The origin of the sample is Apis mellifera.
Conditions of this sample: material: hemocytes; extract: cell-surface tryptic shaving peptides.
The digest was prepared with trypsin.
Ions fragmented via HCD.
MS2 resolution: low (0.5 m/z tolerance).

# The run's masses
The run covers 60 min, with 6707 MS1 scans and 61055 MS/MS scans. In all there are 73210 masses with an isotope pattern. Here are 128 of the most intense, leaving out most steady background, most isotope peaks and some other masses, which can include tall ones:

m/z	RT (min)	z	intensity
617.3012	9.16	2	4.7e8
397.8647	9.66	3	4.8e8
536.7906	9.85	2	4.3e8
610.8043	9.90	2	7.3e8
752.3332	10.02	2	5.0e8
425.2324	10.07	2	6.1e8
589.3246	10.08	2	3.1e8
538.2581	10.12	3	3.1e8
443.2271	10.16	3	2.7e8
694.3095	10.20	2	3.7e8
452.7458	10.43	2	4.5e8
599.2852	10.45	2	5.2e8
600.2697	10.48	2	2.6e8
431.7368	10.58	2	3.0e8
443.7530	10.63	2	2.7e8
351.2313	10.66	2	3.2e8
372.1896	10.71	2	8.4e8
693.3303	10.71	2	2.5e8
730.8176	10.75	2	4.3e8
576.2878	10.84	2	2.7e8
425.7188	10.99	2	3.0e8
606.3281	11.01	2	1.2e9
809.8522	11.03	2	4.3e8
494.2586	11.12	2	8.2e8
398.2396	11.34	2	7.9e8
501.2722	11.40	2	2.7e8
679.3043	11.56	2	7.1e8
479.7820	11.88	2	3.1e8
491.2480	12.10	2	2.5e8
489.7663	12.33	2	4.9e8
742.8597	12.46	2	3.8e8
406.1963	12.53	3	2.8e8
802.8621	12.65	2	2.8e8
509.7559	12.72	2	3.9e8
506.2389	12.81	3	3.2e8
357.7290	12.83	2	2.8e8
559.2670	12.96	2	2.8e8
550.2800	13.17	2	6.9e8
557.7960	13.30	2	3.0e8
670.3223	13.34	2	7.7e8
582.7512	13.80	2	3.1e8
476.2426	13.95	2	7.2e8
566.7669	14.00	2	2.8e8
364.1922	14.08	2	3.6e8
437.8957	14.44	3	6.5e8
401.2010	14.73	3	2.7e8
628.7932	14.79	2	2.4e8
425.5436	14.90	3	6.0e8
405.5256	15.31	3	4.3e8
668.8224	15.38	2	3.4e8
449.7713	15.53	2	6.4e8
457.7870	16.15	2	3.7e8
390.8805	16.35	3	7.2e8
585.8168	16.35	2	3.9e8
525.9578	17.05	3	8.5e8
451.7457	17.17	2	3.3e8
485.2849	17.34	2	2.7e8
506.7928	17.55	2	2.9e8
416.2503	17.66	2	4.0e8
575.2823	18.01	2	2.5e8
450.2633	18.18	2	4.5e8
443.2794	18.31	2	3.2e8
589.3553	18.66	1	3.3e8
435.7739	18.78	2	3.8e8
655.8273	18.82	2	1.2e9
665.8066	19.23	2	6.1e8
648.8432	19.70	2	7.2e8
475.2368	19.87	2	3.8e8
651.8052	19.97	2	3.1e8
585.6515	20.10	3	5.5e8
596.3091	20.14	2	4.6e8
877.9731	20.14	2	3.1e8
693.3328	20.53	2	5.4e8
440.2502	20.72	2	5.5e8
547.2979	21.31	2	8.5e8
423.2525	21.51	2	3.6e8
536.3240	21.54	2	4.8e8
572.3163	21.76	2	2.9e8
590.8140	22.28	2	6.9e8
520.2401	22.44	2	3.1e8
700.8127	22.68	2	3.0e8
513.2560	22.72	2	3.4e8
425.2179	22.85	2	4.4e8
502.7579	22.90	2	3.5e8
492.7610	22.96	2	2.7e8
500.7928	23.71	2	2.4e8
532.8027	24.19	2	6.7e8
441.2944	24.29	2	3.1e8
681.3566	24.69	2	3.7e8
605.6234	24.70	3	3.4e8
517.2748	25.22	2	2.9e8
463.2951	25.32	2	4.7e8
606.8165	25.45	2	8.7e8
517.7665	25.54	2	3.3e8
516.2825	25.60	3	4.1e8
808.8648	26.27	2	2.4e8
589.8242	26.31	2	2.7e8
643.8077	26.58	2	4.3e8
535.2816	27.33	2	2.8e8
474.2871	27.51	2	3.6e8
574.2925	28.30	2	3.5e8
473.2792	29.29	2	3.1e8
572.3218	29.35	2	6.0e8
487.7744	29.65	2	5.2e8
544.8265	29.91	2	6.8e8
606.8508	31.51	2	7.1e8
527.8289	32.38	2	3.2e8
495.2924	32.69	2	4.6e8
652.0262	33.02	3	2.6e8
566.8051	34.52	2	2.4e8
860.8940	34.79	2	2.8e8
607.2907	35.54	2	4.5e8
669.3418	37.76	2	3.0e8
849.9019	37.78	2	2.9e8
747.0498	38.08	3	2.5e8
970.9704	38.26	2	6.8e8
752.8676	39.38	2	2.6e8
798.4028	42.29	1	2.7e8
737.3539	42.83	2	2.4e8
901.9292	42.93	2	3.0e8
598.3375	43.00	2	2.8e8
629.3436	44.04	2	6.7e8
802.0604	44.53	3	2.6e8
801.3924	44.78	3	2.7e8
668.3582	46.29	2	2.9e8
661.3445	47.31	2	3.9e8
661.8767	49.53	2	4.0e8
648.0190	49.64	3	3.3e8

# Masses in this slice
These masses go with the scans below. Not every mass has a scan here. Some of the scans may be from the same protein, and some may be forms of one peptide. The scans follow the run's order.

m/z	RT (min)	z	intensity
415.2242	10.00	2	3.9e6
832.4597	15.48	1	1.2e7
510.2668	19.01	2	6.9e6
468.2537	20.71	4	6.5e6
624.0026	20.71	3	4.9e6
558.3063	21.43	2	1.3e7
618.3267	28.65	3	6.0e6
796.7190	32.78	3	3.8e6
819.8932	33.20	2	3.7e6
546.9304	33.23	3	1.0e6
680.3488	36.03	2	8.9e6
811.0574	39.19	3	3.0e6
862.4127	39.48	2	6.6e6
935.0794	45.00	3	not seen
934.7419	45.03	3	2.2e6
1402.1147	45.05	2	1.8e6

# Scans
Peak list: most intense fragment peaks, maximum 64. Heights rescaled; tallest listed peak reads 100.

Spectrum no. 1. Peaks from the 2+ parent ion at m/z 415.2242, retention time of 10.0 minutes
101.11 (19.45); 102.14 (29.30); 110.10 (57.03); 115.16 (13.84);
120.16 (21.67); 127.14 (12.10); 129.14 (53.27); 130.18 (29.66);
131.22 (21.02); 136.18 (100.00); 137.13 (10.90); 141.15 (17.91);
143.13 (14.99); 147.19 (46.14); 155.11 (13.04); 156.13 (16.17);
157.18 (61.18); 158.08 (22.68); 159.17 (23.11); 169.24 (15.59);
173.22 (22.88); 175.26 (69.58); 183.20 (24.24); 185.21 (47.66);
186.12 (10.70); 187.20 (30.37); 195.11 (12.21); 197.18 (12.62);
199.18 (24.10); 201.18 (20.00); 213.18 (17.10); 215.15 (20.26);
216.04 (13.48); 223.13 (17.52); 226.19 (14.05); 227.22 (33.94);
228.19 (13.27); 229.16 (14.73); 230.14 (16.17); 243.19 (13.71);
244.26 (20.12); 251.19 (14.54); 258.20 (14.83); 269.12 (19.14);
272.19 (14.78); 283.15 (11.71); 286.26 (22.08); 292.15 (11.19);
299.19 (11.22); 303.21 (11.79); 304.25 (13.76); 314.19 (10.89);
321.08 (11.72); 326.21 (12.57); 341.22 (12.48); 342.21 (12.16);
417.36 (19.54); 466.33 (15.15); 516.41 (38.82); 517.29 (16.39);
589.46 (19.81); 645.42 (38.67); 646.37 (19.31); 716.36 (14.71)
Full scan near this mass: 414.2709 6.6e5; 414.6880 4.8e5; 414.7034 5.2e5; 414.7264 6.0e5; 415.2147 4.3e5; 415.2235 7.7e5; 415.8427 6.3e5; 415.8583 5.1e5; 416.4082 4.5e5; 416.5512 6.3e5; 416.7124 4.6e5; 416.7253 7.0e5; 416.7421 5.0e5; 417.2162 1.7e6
Peptide candidates:
#1 SPEVLER - 0.95
From: Spectrin beta chain (LOC411744, A0A7M7GUT9)
Annotation:
y1: 175.26
a2: 157.18
b2: 185.21
y4: 516.41
y5: 645.42
a3 or y2-H2O: 286.26
y3: 417.36
y5 13C: 646.37
y4 13C: 517.29
y2: 304.25
b3: 314.19

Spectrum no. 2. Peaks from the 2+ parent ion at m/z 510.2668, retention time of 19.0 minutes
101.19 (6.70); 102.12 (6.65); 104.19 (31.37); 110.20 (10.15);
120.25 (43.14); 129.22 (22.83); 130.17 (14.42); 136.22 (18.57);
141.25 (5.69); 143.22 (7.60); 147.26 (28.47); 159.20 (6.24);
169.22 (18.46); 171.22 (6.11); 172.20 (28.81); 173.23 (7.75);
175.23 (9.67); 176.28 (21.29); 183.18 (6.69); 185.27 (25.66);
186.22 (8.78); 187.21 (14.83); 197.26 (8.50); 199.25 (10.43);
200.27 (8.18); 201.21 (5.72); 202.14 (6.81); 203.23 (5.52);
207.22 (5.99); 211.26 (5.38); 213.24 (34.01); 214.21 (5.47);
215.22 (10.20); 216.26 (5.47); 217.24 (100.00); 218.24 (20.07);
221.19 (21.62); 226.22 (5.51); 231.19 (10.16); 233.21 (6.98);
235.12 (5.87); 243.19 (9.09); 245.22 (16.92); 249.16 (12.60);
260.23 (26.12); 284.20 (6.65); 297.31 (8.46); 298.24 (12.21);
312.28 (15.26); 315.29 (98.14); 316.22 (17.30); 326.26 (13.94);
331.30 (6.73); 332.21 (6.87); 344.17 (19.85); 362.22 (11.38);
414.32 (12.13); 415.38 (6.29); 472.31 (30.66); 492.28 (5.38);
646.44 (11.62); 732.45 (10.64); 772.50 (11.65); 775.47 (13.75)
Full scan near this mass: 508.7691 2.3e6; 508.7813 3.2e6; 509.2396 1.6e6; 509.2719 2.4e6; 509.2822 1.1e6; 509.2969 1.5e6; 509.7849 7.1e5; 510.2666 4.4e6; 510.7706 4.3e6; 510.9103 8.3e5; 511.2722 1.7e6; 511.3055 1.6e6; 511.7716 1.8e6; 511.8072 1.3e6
Peptide candidates:
#1 MLETMVPAK - 0.99
From: Spectrin beta chain (LOC411744, A0A7M7GUT9)
Annotation:
a2: 217.24
y3: 315.29
y1: 147.26
y1-H2O: 129.22
y2: 218.24
b2: 245.22
y7: 775.47
y3-NH3: 298.24
y4: 414.32
y6: 646.44
y3-H2O: 297.31

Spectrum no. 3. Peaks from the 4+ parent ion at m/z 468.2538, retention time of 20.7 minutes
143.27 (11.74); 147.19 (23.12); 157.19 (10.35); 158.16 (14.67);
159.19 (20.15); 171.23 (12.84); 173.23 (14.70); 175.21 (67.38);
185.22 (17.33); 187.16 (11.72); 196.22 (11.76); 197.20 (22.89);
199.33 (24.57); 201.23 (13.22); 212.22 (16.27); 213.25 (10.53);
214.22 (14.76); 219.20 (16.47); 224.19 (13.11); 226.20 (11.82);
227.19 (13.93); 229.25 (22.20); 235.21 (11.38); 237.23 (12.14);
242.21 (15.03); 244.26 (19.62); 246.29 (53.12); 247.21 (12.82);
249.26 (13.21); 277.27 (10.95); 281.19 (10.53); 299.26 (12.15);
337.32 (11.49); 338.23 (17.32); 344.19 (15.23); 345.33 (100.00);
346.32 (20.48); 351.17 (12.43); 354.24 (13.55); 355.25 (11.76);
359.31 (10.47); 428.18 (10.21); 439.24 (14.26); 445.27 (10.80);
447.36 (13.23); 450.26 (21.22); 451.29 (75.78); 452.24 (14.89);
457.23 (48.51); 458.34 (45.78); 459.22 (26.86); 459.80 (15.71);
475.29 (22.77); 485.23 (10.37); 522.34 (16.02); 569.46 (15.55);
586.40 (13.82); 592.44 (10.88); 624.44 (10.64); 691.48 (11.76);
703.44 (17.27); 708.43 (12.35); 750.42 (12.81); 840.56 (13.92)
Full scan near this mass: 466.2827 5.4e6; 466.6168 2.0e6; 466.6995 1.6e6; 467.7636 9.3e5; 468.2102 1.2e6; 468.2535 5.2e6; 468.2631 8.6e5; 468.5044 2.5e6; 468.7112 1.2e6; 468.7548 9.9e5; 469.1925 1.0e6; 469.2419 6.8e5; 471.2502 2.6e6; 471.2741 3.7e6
Peptide candidates:
#1 QLLHVEHPNSEQIVAR - 0.99
From: Spectrin beta chain (LOC411744, A0A7M7GUT9)
Annotation:
y3: 345.33
y1: 175.21
y2: 246.29
b6-NH3: 703.44
y5-NH3 or b10-H2O++: 569.46
b2: 242.21
a2: 214.22
y5: 586.40
b2-H2O: 224.19
b3-H2O: 337.32
y1-H2O: 157.19

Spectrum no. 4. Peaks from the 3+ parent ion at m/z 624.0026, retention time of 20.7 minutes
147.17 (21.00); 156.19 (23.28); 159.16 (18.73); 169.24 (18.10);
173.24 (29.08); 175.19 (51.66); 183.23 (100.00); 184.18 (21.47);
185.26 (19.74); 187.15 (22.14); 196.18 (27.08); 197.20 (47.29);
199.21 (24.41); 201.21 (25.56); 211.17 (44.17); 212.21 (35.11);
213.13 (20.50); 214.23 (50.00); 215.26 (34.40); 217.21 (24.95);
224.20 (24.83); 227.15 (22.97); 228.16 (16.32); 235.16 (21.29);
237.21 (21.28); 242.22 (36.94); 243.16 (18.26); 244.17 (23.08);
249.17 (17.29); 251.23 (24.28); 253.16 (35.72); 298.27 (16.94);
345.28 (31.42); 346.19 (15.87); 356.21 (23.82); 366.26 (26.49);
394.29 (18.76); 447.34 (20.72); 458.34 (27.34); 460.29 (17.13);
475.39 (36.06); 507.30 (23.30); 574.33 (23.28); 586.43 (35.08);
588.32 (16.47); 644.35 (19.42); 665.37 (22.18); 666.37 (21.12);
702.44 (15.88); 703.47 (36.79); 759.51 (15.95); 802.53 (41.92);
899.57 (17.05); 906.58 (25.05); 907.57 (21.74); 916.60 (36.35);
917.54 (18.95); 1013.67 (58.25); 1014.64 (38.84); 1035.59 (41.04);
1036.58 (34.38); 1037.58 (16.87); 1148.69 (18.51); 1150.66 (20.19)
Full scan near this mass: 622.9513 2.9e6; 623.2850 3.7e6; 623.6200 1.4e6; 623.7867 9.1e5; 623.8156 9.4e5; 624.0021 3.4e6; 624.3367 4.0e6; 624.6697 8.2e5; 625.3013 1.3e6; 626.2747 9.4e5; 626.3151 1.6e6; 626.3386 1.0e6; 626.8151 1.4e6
The same neutral mass as scan 3, at another charge and at about the same time. The peaks in common include scan 3's b2, y1, y3 and y5.
Peptide candidates:
#1 QLLHVEHPNSEQIVAR - 0.99
From: Spectrin beta chain (LOC411744, A0A7M7GUT9)
Annotation:
y9: 1013.67
y1: 175.19
a2: 214.23
y7: 802.53
y9 13C: 1014.64
b2: 242.22
b6-NH3: 703.47
y8: 916.60
y5: 586.43
y3: 345.28
y3++: 173.24
y4: 458.34
b2-H2O: 224.20
y9++: 507.30
y10: 1150.66
y8 13C: 917.54
b6-H2O: 702.44

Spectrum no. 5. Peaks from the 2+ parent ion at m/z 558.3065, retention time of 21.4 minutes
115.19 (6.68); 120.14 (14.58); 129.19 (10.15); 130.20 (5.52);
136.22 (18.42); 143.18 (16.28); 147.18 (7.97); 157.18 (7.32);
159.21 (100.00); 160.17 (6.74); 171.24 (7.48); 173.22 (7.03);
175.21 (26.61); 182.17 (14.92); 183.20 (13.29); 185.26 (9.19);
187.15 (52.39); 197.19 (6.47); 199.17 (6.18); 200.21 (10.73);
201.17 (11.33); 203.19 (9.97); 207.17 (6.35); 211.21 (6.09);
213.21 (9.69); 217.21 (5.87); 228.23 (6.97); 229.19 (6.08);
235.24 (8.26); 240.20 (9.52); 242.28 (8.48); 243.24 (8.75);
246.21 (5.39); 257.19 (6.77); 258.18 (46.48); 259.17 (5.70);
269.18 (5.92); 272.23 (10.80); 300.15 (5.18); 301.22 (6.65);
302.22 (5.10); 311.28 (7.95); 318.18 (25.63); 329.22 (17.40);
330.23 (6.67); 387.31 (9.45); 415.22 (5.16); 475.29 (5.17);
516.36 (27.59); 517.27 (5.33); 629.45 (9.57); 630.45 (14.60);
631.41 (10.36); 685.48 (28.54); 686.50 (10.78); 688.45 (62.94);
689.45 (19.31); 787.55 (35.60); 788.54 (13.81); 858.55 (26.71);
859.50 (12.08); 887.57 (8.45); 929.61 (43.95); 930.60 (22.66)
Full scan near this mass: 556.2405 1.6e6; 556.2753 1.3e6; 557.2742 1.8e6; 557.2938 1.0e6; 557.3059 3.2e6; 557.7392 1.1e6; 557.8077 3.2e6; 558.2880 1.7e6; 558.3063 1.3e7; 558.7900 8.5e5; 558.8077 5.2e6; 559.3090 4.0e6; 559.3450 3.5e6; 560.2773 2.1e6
Peptide candidates:
#1 SVAAVGDELVR - 0.99
From: Spectrin beta chain (LOC411744, A0A7M7GUT9)
Annotation:
a2: 159.21
y6: 688.45
b2: 187.15
b3: 258.18
y9: 929.61
y7: 787.55
y4: 516.36
y8: 858.55
y1: 175.21
y9 13C: 930.60
y6 13C: 689.45
b4: 329.22
y7 13C: 788.54
y8 13C: 859.50
y5: 631.41
b3-H2O: 240.20
y3: 387.31
b4-H2O: 311.28
y1-H2O: 157.18
y2-NH3: 257.19
a4: 301.22
y4 13C: 517.27

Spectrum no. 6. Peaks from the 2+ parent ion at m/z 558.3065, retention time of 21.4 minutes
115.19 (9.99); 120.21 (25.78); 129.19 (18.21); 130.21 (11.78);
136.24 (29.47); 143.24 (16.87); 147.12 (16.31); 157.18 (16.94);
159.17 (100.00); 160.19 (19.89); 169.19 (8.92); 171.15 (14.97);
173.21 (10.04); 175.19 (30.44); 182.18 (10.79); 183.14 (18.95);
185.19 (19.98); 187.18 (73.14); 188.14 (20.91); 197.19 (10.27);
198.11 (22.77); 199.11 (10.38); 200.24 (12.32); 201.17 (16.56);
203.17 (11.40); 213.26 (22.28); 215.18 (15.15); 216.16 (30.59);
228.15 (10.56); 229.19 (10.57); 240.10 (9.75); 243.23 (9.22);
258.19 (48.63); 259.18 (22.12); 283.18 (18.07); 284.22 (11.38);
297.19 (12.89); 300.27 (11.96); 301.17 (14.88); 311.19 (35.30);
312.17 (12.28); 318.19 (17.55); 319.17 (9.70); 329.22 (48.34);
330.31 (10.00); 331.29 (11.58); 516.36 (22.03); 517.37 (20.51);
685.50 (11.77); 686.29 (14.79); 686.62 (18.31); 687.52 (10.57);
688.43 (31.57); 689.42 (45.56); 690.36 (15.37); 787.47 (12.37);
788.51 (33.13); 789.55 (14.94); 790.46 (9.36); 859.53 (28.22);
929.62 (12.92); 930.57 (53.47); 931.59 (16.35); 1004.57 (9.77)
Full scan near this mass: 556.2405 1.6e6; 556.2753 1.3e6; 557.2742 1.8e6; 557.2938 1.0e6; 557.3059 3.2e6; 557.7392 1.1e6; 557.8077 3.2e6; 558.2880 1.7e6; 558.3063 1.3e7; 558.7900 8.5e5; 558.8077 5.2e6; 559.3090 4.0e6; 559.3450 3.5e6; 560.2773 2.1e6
Same precursor as scan 5 and at about the same time. Shared peaks include that scan's b2, b3, b4, y1, y4, y6, y7 and y9.
Peptide candidates:
#1 SVAAVGDELVR - 0.99
From: Spectrin beta chain (LOC411744, A0A7M7GUT9)
Annotation:
a2: 159.17
b2: 187.18
b3: 258.19
b4: 329.22
b4-H2O: 311.19
y6: 688.43
y1: 175.19
y4: 516.36
y1-H2O: 157.18
a4: 301.17
y9: 929.62
y7: 787.47
b3-H2O: 240.10
b2-H2O: 169.19

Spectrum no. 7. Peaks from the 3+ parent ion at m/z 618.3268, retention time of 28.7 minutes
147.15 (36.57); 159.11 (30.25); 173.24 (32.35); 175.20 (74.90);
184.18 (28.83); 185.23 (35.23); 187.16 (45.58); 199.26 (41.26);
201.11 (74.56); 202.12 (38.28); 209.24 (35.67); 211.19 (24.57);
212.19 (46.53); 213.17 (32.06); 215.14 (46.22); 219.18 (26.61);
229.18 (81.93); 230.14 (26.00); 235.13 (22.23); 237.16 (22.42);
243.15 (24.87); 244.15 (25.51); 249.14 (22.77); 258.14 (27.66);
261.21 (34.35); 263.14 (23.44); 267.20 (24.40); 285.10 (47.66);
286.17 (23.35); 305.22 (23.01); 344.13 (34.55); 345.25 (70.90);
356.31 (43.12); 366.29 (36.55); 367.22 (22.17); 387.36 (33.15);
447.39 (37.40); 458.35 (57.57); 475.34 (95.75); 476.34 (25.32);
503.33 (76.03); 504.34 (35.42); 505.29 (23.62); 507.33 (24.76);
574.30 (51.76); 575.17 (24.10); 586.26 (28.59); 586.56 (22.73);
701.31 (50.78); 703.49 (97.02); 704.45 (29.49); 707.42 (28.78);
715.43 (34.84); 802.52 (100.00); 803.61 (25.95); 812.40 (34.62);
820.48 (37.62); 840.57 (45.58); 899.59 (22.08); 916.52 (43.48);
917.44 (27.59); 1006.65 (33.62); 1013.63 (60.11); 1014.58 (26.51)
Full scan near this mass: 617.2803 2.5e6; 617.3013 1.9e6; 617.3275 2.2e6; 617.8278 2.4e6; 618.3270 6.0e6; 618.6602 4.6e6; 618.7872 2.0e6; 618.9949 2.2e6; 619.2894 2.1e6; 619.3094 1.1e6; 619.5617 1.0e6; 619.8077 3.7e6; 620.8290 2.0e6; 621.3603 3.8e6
Compared with scan 4, the neutral mass is about 17.03 Da lighter. The peaks in common include scan 4's y1, y3, y4, y5, y7, y8, y9 and y9++.
Peptide candidates:
#1 [-17.0265]-QLLHVEHPNSEQIVAR - 0.99
From: Spectrin beta chain (LOC411744, A0A7M7GUT9)
Annotation:
y7: 802.52
b6: 703.49
b4: 475.34
y1: 175.20
y3: 345.25
y9: 1013.63
y4: 458.35
y8: 916.52
y6: 715.43
b6 13C: 704.45
y8 13C: 917.44
y9 13C: 1014.58
y7 13C: 803.61
b4 13C: 476.34
y9++: 507.33
y5: 586.56

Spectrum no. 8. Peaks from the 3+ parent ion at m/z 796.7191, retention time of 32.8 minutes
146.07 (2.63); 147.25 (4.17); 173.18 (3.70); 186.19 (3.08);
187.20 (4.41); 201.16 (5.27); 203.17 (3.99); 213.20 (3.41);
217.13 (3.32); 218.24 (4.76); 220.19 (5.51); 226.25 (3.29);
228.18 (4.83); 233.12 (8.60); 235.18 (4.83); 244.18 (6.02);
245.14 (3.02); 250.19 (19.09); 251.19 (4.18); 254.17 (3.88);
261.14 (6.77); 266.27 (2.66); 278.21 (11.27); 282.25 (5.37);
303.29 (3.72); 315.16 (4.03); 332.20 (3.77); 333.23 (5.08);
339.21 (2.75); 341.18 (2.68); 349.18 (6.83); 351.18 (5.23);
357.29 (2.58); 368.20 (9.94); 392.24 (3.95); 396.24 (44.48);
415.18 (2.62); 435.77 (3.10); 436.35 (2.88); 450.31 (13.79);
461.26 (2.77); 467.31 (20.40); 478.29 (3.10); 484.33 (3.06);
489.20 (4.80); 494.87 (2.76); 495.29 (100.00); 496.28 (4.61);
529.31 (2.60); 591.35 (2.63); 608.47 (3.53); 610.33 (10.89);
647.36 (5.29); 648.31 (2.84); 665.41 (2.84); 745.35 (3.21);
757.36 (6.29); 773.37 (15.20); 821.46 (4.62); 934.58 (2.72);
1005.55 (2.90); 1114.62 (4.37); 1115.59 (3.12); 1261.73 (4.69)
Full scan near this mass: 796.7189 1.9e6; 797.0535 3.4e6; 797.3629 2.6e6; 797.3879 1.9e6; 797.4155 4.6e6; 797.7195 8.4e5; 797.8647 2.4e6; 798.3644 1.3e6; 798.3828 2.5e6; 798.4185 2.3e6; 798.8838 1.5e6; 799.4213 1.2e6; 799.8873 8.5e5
Peptide candidates:
#1 NYAATIDQLHQQASSLGEQDAK - 0.90
From: Spectrin beta chain (LOC411744, A0A7M7GUT9)
Annotation:
y13+++: 467.31
a2: 250.19
b2: 278.21
b3: 349.18
y6: 647.36
y2-NH3: 201.16
y3: 333.23
y2: 218.24
y12: 1261.73
y1: 147.25
a4: 392.24
b3-NH3: 332.20
y10: 1005.55
y6 13C: 648.31
y4: 461.26

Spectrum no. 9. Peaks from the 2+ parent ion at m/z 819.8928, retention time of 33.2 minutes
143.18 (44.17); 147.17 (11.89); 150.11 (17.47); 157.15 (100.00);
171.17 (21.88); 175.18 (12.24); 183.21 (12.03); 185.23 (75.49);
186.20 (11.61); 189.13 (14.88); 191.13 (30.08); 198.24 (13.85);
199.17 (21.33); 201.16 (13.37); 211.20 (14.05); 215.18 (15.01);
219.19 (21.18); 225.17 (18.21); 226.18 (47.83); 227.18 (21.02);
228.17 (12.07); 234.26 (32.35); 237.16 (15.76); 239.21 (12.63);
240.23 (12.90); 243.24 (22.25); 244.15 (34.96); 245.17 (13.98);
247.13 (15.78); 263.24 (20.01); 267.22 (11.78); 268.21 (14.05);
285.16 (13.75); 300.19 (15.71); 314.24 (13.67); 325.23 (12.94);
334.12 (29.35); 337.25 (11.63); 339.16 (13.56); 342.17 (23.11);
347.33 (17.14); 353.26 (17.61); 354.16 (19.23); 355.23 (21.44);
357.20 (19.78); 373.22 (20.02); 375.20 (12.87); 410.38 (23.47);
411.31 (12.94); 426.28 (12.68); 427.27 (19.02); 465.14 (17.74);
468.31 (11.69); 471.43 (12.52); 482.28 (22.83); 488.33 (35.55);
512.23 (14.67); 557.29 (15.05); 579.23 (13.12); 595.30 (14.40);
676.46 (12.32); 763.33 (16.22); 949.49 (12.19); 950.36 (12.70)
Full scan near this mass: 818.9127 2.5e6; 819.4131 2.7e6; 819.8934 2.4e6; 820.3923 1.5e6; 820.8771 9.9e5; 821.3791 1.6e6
Peptide candidates:
#1 ALENEIQSHEPQLM - 0.99
From: Spectrin beta chain (LOC411744, A0A7M7GUT9)
Annotation:
a2: 157.15
b2: 185.23
y4: 488.33
b4-H2O: 410.38
y3-H2O: 373.22
y2: 263.24
y1: 150.11
b5: 557.29
b3: 314.24

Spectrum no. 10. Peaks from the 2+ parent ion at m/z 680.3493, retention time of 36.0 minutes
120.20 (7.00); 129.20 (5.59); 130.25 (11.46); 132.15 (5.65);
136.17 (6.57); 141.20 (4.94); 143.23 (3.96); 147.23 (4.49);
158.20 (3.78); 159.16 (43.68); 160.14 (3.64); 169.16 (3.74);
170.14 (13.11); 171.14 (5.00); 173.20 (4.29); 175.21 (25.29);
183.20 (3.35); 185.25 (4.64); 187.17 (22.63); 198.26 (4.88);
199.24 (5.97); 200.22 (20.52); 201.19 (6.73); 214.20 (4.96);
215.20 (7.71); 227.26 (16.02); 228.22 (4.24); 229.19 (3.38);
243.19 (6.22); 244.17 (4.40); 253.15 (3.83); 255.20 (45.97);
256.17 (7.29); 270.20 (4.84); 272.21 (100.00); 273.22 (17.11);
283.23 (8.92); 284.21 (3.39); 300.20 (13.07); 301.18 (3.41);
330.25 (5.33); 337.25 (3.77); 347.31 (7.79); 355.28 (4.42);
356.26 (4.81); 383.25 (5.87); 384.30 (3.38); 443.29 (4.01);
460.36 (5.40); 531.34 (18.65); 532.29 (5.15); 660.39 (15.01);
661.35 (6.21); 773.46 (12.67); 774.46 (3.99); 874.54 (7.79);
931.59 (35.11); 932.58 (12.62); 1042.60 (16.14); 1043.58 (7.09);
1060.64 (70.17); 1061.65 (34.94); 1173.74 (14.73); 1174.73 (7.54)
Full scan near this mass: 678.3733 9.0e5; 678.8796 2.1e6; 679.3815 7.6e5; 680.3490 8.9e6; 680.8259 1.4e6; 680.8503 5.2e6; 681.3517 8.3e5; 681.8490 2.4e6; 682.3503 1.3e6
Peptide candidates:
#1 WIEGTIEALGDR - 0.99
From: Spectrin beta chain (LOC411744, A0A7M7GUT9)
Annotation:
a2: 272.21
y10: 1060.64
y9: 931.59
y10 13C: 1061.65
y1: 175.21
y5: 531.34
y10-H2O or a10: 1042.60
y6: 660.39
y11: 1173.74
b2: 300.20
y7: 773.46
y9 13C: 932.58
b2-NH3: 283.23
y3: 347.31
y8: 874.54
y11 13C: 1174.73
y6 13C: 661.35
y4: 460.36
y3-NH3: 330.25
y5 13C: 532.29
y4-NH3: 443.29
y7 13C: 774.46
y1-NH3: 158.20

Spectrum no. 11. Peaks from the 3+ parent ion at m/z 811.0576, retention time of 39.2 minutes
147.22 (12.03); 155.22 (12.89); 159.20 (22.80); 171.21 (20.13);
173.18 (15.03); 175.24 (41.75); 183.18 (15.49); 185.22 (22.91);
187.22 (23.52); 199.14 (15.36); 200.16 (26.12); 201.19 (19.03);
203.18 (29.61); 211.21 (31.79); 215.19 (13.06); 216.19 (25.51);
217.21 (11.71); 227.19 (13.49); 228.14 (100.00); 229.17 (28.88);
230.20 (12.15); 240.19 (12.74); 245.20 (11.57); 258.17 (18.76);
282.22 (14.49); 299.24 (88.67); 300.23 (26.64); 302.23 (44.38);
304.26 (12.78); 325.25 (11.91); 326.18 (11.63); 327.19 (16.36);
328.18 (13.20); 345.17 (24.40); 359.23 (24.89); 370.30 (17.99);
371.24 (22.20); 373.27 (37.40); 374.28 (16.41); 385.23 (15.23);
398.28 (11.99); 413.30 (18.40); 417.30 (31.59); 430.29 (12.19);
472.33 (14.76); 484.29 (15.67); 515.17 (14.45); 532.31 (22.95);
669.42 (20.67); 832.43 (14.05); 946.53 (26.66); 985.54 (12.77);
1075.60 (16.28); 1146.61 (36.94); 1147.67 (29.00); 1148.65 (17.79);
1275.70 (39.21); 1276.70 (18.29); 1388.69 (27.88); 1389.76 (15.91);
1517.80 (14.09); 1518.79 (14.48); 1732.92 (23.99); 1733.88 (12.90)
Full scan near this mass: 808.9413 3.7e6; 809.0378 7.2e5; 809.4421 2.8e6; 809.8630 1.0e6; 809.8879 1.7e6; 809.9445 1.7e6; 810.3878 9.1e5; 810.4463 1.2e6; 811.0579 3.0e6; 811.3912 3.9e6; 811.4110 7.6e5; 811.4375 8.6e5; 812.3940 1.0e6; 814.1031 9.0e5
Peptide candidates:
#1 VQAVMAVSQELEAENYHDIER - 0.99
From: Spectrin beta chain (LOC411744, A0A7M7GUT9)
Annotation:
b2: 228.14
b3: 299.24
y1: 175.24
y10: 1275.70
y9: 1146.61
b2-NH3: 211.21
y3: 417.30
y9 13C: 1147.67
y11: 1388.69
y7: 946.53
a2: 200.16
y14: 1732.92
y4: 532.31
y5: 669.42
y10 13C: 1276.70
a4: 370.30
y8: 1075.60
y11 13C: 1389.76
b3-NH3: 282.22
y12 13C: 1518.79
y12: 1517.80
y6: 832.43
y14 13C: 1733.88
y2: 304.26
b4: 398.28

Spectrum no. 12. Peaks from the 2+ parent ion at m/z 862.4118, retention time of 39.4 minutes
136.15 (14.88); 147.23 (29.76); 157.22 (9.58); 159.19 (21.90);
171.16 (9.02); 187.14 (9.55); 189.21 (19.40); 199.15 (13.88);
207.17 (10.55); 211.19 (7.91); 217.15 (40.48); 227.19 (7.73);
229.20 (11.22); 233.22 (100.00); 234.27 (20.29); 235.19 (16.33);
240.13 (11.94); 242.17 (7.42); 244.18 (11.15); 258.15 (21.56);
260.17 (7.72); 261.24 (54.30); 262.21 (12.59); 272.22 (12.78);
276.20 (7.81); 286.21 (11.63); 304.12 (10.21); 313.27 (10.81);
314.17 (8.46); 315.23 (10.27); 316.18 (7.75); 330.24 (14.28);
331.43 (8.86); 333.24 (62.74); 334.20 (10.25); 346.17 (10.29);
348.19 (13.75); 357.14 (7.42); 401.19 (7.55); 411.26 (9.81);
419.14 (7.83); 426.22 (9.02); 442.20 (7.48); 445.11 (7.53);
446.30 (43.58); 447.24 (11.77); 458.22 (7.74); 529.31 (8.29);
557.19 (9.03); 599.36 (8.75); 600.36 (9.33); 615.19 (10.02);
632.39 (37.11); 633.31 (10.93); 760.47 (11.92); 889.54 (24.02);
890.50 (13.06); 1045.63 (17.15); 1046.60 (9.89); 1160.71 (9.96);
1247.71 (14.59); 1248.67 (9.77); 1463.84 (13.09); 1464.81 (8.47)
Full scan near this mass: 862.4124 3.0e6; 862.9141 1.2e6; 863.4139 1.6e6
Peptide candidates:
#1 LFSESDGVEQWIGEK - 0.99
From: Spectrin beta chain (LOC411744, A0A7M7GUT9)
Annotation:
a2: 233.22
y3: 333.24
b2: 261.24
y4: 446.30
y5: 632.39
y1: 147.23
y7: 889.54
imm. W: 159.19
y2-H2O: 258.15
y9: 1045.63
y11: 1247.71
b3-H2O: 330.24
b3: 348.19
y13: 1463.84
y7 13C: 890.50
y6: 760.47
y4 13C: 447.24
b2-NH3: 244.18
y5 13C: 633.31
y3-H2O: 315.23
y10: 1160.71
y9 13C: 1046.60
y11 13C: 1248.67
y13 13C: 1464.81
y2: 276.20
y7++: 445.11

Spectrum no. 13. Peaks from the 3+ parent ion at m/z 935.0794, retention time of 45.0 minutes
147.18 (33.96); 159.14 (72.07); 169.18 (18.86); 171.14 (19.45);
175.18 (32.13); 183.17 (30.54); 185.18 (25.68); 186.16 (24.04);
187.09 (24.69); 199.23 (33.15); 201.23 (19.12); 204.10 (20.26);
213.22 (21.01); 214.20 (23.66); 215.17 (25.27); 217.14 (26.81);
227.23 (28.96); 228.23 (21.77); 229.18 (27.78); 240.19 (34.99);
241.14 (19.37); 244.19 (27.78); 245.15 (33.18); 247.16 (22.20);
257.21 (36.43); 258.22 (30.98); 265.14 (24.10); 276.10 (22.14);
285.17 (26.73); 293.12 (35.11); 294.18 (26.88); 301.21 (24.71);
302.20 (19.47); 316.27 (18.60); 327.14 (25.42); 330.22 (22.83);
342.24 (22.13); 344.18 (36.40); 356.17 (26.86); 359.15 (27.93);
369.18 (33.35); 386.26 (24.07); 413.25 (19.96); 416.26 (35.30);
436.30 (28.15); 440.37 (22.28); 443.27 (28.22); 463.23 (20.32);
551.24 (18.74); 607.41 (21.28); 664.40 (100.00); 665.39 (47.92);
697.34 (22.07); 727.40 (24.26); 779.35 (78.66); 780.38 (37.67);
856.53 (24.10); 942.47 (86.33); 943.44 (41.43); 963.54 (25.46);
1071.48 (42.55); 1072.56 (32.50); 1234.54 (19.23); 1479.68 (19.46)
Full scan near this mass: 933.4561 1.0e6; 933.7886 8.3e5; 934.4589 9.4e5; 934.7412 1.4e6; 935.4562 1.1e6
Peptide candidates:
#1 GGWDPTLQQEIVDEYEYDGGNSSSR at M+1 - 0.98
From: Spectrin beta chain (LOC411744, A0A7M7GUT9)
Annotation:
y7: 664.40
y9: 942.47
y8: 779.35
imm. W: 159.14
y7 13C: 665.39
y10: 1071.48
y9 13C: 943.44
y8 13C: 780.38
b5++: 257.21
b4: 416.26
y2-NH3: 245.15
y10 13C: 1072.56
y1: 175.18
y4: 436.30
y2-H2O: 244.19
b3: 301.21
b7: 727.40
y6: 607.41
y11: 1234.54

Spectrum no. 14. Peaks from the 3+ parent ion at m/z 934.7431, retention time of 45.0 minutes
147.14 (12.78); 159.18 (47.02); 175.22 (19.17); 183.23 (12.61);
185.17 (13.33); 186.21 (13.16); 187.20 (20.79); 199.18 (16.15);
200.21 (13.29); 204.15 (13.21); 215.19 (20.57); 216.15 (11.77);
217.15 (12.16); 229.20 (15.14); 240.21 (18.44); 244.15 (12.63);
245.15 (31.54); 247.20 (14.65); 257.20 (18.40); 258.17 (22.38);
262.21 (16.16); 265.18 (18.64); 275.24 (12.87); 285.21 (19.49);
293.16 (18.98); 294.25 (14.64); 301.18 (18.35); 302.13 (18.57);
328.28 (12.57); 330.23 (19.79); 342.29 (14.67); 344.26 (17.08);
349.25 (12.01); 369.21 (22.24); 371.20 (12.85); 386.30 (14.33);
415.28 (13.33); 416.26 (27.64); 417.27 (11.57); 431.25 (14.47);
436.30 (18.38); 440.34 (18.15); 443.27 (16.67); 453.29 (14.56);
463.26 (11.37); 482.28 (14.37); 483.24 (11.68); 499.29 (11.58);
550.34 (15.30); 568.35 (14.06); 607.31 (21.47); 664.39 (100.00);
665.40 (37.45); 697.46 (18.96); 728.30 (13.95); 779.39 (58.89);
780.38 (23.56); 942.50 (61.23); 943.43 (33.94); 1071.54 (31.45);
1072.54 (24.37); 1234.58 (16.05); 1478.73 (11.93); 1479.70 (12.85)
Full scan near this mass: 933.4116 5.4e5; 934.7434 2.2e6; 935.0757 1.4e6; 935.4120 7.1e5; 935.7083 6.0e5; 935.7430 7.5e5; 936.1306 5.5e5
Peptide candidates:
#1 GGWDPTLQQEIVDEYEYDGGNSSSR - 0.99
From: Spectrin beta chain (LOC411744, A0A7M7GUT9)
Annotation:
y7: 664.39
y9: 942.50
y8: 779.39
imm. W: 159.18
y7 13C: 665.40
y9 13C: 943.43
y2-NH3: 245.15
y10: 1071.54
b4: 416.26
y10 13C: 1072.54
y8 13C: 780.38
y6: 607.31
y1: 175.22
y4: 436.30
b3: 301.18
y2: 262.21
y11: 1234.58
y5: 550.34
y13 13C: 1479.70
y3: 349.25
y13: 1478.73

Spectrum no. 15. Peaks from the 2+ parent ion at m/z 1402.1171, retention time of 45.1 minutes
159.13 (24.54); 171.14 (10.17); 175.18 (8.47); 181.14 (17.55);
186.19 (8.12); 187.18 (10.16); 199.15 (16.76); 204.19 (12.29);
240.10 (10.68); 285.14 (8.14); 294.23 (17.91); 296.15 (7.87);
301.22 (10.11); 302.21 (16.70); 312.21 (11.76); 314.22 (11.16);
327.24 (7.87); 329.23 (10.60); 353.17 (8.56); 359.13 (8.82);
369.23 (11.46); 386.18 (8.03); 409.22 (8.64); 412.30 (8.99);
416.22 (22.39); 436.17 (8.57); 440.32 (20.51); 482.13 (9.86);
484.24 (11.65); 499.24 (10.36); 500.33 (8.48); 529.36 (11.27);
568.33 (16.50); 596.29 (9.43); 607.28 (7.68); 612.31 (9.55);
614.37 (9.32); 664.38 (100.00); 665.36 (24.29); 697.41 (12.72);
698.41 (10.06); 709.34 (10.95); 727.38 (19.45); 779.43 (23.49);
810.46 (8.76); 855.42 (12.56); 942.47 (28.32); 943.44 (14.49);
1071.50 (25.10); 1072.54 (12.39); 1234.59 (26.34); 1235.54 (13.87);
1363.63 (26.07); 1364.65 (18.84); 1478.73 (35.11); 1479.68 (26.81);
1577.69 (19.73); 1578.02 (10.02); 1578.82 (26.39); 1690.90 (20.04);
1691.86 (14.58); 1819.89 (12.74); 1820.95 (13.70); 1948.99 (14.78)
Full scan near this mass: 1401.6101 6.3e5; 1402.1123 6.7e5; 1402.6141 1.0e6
Peptide candidates:
#1 GGWDPTLQQEIVDEYEYDGGNSSSR at M+1 - 0.98
From: Spectrin beta chain (LOC411744, A0A7M7GUT9)
Annotation:
y7: 664.38
y13: 1478.73
y9: 942.47
y13 13C: 1479.68
y11: 1234.59
y12: 1363.63
y10: 1071.50
imm. W: 159.13
y7 13C: 665.36
y8: 779.43
b4: 416.22
y15: 1690.90
y14: 1577.69
b7: 727.38
y12 13C: 1364.65
y15 13C: 1691.86
y9 13C: 943.44
y11 13C: 1235.54
y16 13C: 1820.95
y16: 1819.89
b8: 855.42
y10 13C: 1072.54
b7-H2O: 709.34
b3: 301.22
b6-H2O: 596.29
b6: 614.37
y4: 436.17
y1: 175.18
y6: 607.28

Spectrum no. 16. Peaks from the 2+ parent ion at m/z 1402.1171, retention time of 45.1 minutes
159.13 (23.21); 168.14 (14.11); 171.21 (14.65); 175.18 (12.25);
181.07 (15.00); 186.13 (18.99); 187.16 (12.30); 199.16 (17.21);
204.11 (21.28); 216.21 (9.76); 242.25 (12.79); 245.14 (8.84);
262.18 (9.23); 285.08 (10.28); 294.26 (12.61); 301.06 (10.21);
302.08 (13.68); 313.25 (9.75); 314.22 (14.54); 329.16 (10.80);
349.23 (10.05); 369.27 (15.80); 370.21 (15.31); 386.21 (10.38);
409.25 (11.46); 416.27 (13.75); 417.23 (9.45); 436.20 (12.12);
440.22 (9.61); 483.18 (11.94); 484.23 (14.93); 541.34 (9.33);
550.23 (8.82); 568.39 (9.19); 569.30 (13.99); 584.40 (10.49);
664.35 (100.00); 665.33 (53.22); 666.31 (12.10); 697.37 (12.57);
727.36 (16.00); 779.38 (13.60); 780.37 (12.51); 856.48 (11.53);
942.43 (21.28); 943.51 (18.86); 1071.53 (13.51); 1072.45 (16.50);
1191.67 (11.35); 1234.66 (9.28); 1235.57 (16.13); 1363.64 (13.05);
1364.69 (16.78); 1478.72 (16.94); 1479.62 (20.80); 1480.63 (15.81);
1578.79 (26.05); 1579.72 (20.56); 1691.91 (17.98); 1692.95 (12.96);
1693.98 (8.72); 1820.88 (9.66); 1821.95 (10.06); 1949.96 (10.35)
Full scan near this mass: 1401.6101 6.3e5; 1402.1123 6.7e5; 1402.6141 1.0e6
Peptide candidates:
#1 GGWDPTLQQEIVDEYEYDGGNSSSR at M+1 - 0.75
#2 GGWDPTLQQEIVDEYEYDGGN[+0.9840]SSSR - 0.20
The 1 Da shift has two readings: isotope or deamidation.
From: Spectrin beta chain (LOC411744, A0A7M7GUT9)
Annotation, taking the likeliest candidate:
y7: 664.35
y7 13C: 665.33
imm. W: 159.13
y9: 942.43
y13: 1478.72
b7: 727.36
b4: 416.27
y8: 779.38
y10: 1071.53
y12: 1363.64
y1: 175.18
y4: 436.20
b3: 301.06
y3: 349.23
y11: 1234.66
y2: 262.18
y2-NH3: 245.14
y5: 550.23

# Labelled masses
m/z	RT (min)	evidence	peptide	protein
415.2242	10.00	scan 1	SPEVLER	Spectrin beta chain (A0A7M7GUT9)
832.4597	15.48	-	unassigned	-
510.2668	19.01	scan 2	MLETMVPAK	Spectrin beta chain (A0A7M7GUT9)
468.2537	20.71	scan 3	QLLHVEHPNSEQIVAR	Spectrin beta chain (A0A7M7GUT9)
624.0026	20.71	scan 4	QLLHVEHPNSEQIVAR	Spectrin beta chain (A0A7M7GUT9)
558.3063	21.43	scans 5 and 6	SVAAVGDELVR	Spectrin beta chain (A0A7M7GUT9)
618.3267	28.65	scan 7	[-17.0265]-QLLHVEHPNSEQIVAR	Spectrin beta chain (A0A7M7GUT9)
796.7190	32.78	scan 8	NYAATIDQLHQQASSLGEQDAK	Spectrin beta chain (A0A7M7GUT9)
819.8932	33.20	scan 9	ALENEIQSHEPQLM	Spectrin beta chain (A0A7M7GUT9)
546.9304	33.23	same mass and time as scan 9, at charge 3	ALENEIQSHEPQLM	Spectrin beta chain (A0A7M7GUT9)
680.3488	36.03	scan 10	WIEGTIEALGDR	Spectrin beta chain (A0A7M7GUT9)
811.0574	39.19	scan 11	VQAVMAVSQELEAENYHDIER	Spectrin beta chain (A0A7M7GUT9)
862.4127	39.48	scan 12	LFSESDGVEQWIGEK	Spectrin beta chain (A0A7M7GUT9)
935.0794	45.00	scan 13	GGWDPTLQQEIVDEYEYDGGNSSSR at M+1	Spectrin beta chain (A0A7M7GUT9)
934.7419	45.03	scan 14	GGWDPTLQQEIVDEYEYDGGNSSSR	Spectrin beta chain (A0A7M7GUT9)
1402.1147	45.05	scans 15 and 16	GGWDPTLQQEIVDEYEYDGGNSSSR at M+1	Spectrin beta chain (A0A7M7GUT9)

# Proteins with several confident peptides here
- Scans 1, 2, 3, 4, 5, 6, 7, 8, 9, 10, 11, 12, 13, 14, 15 and 16: 10 peptides of Spectrin beta chain (LOC411744, A0A7M7GUT9). These scans cover residues 10-34, 313-324, 474-494, 678-702, 791-819, 850-864, 867-875 and 910-925 of its 2401 residues.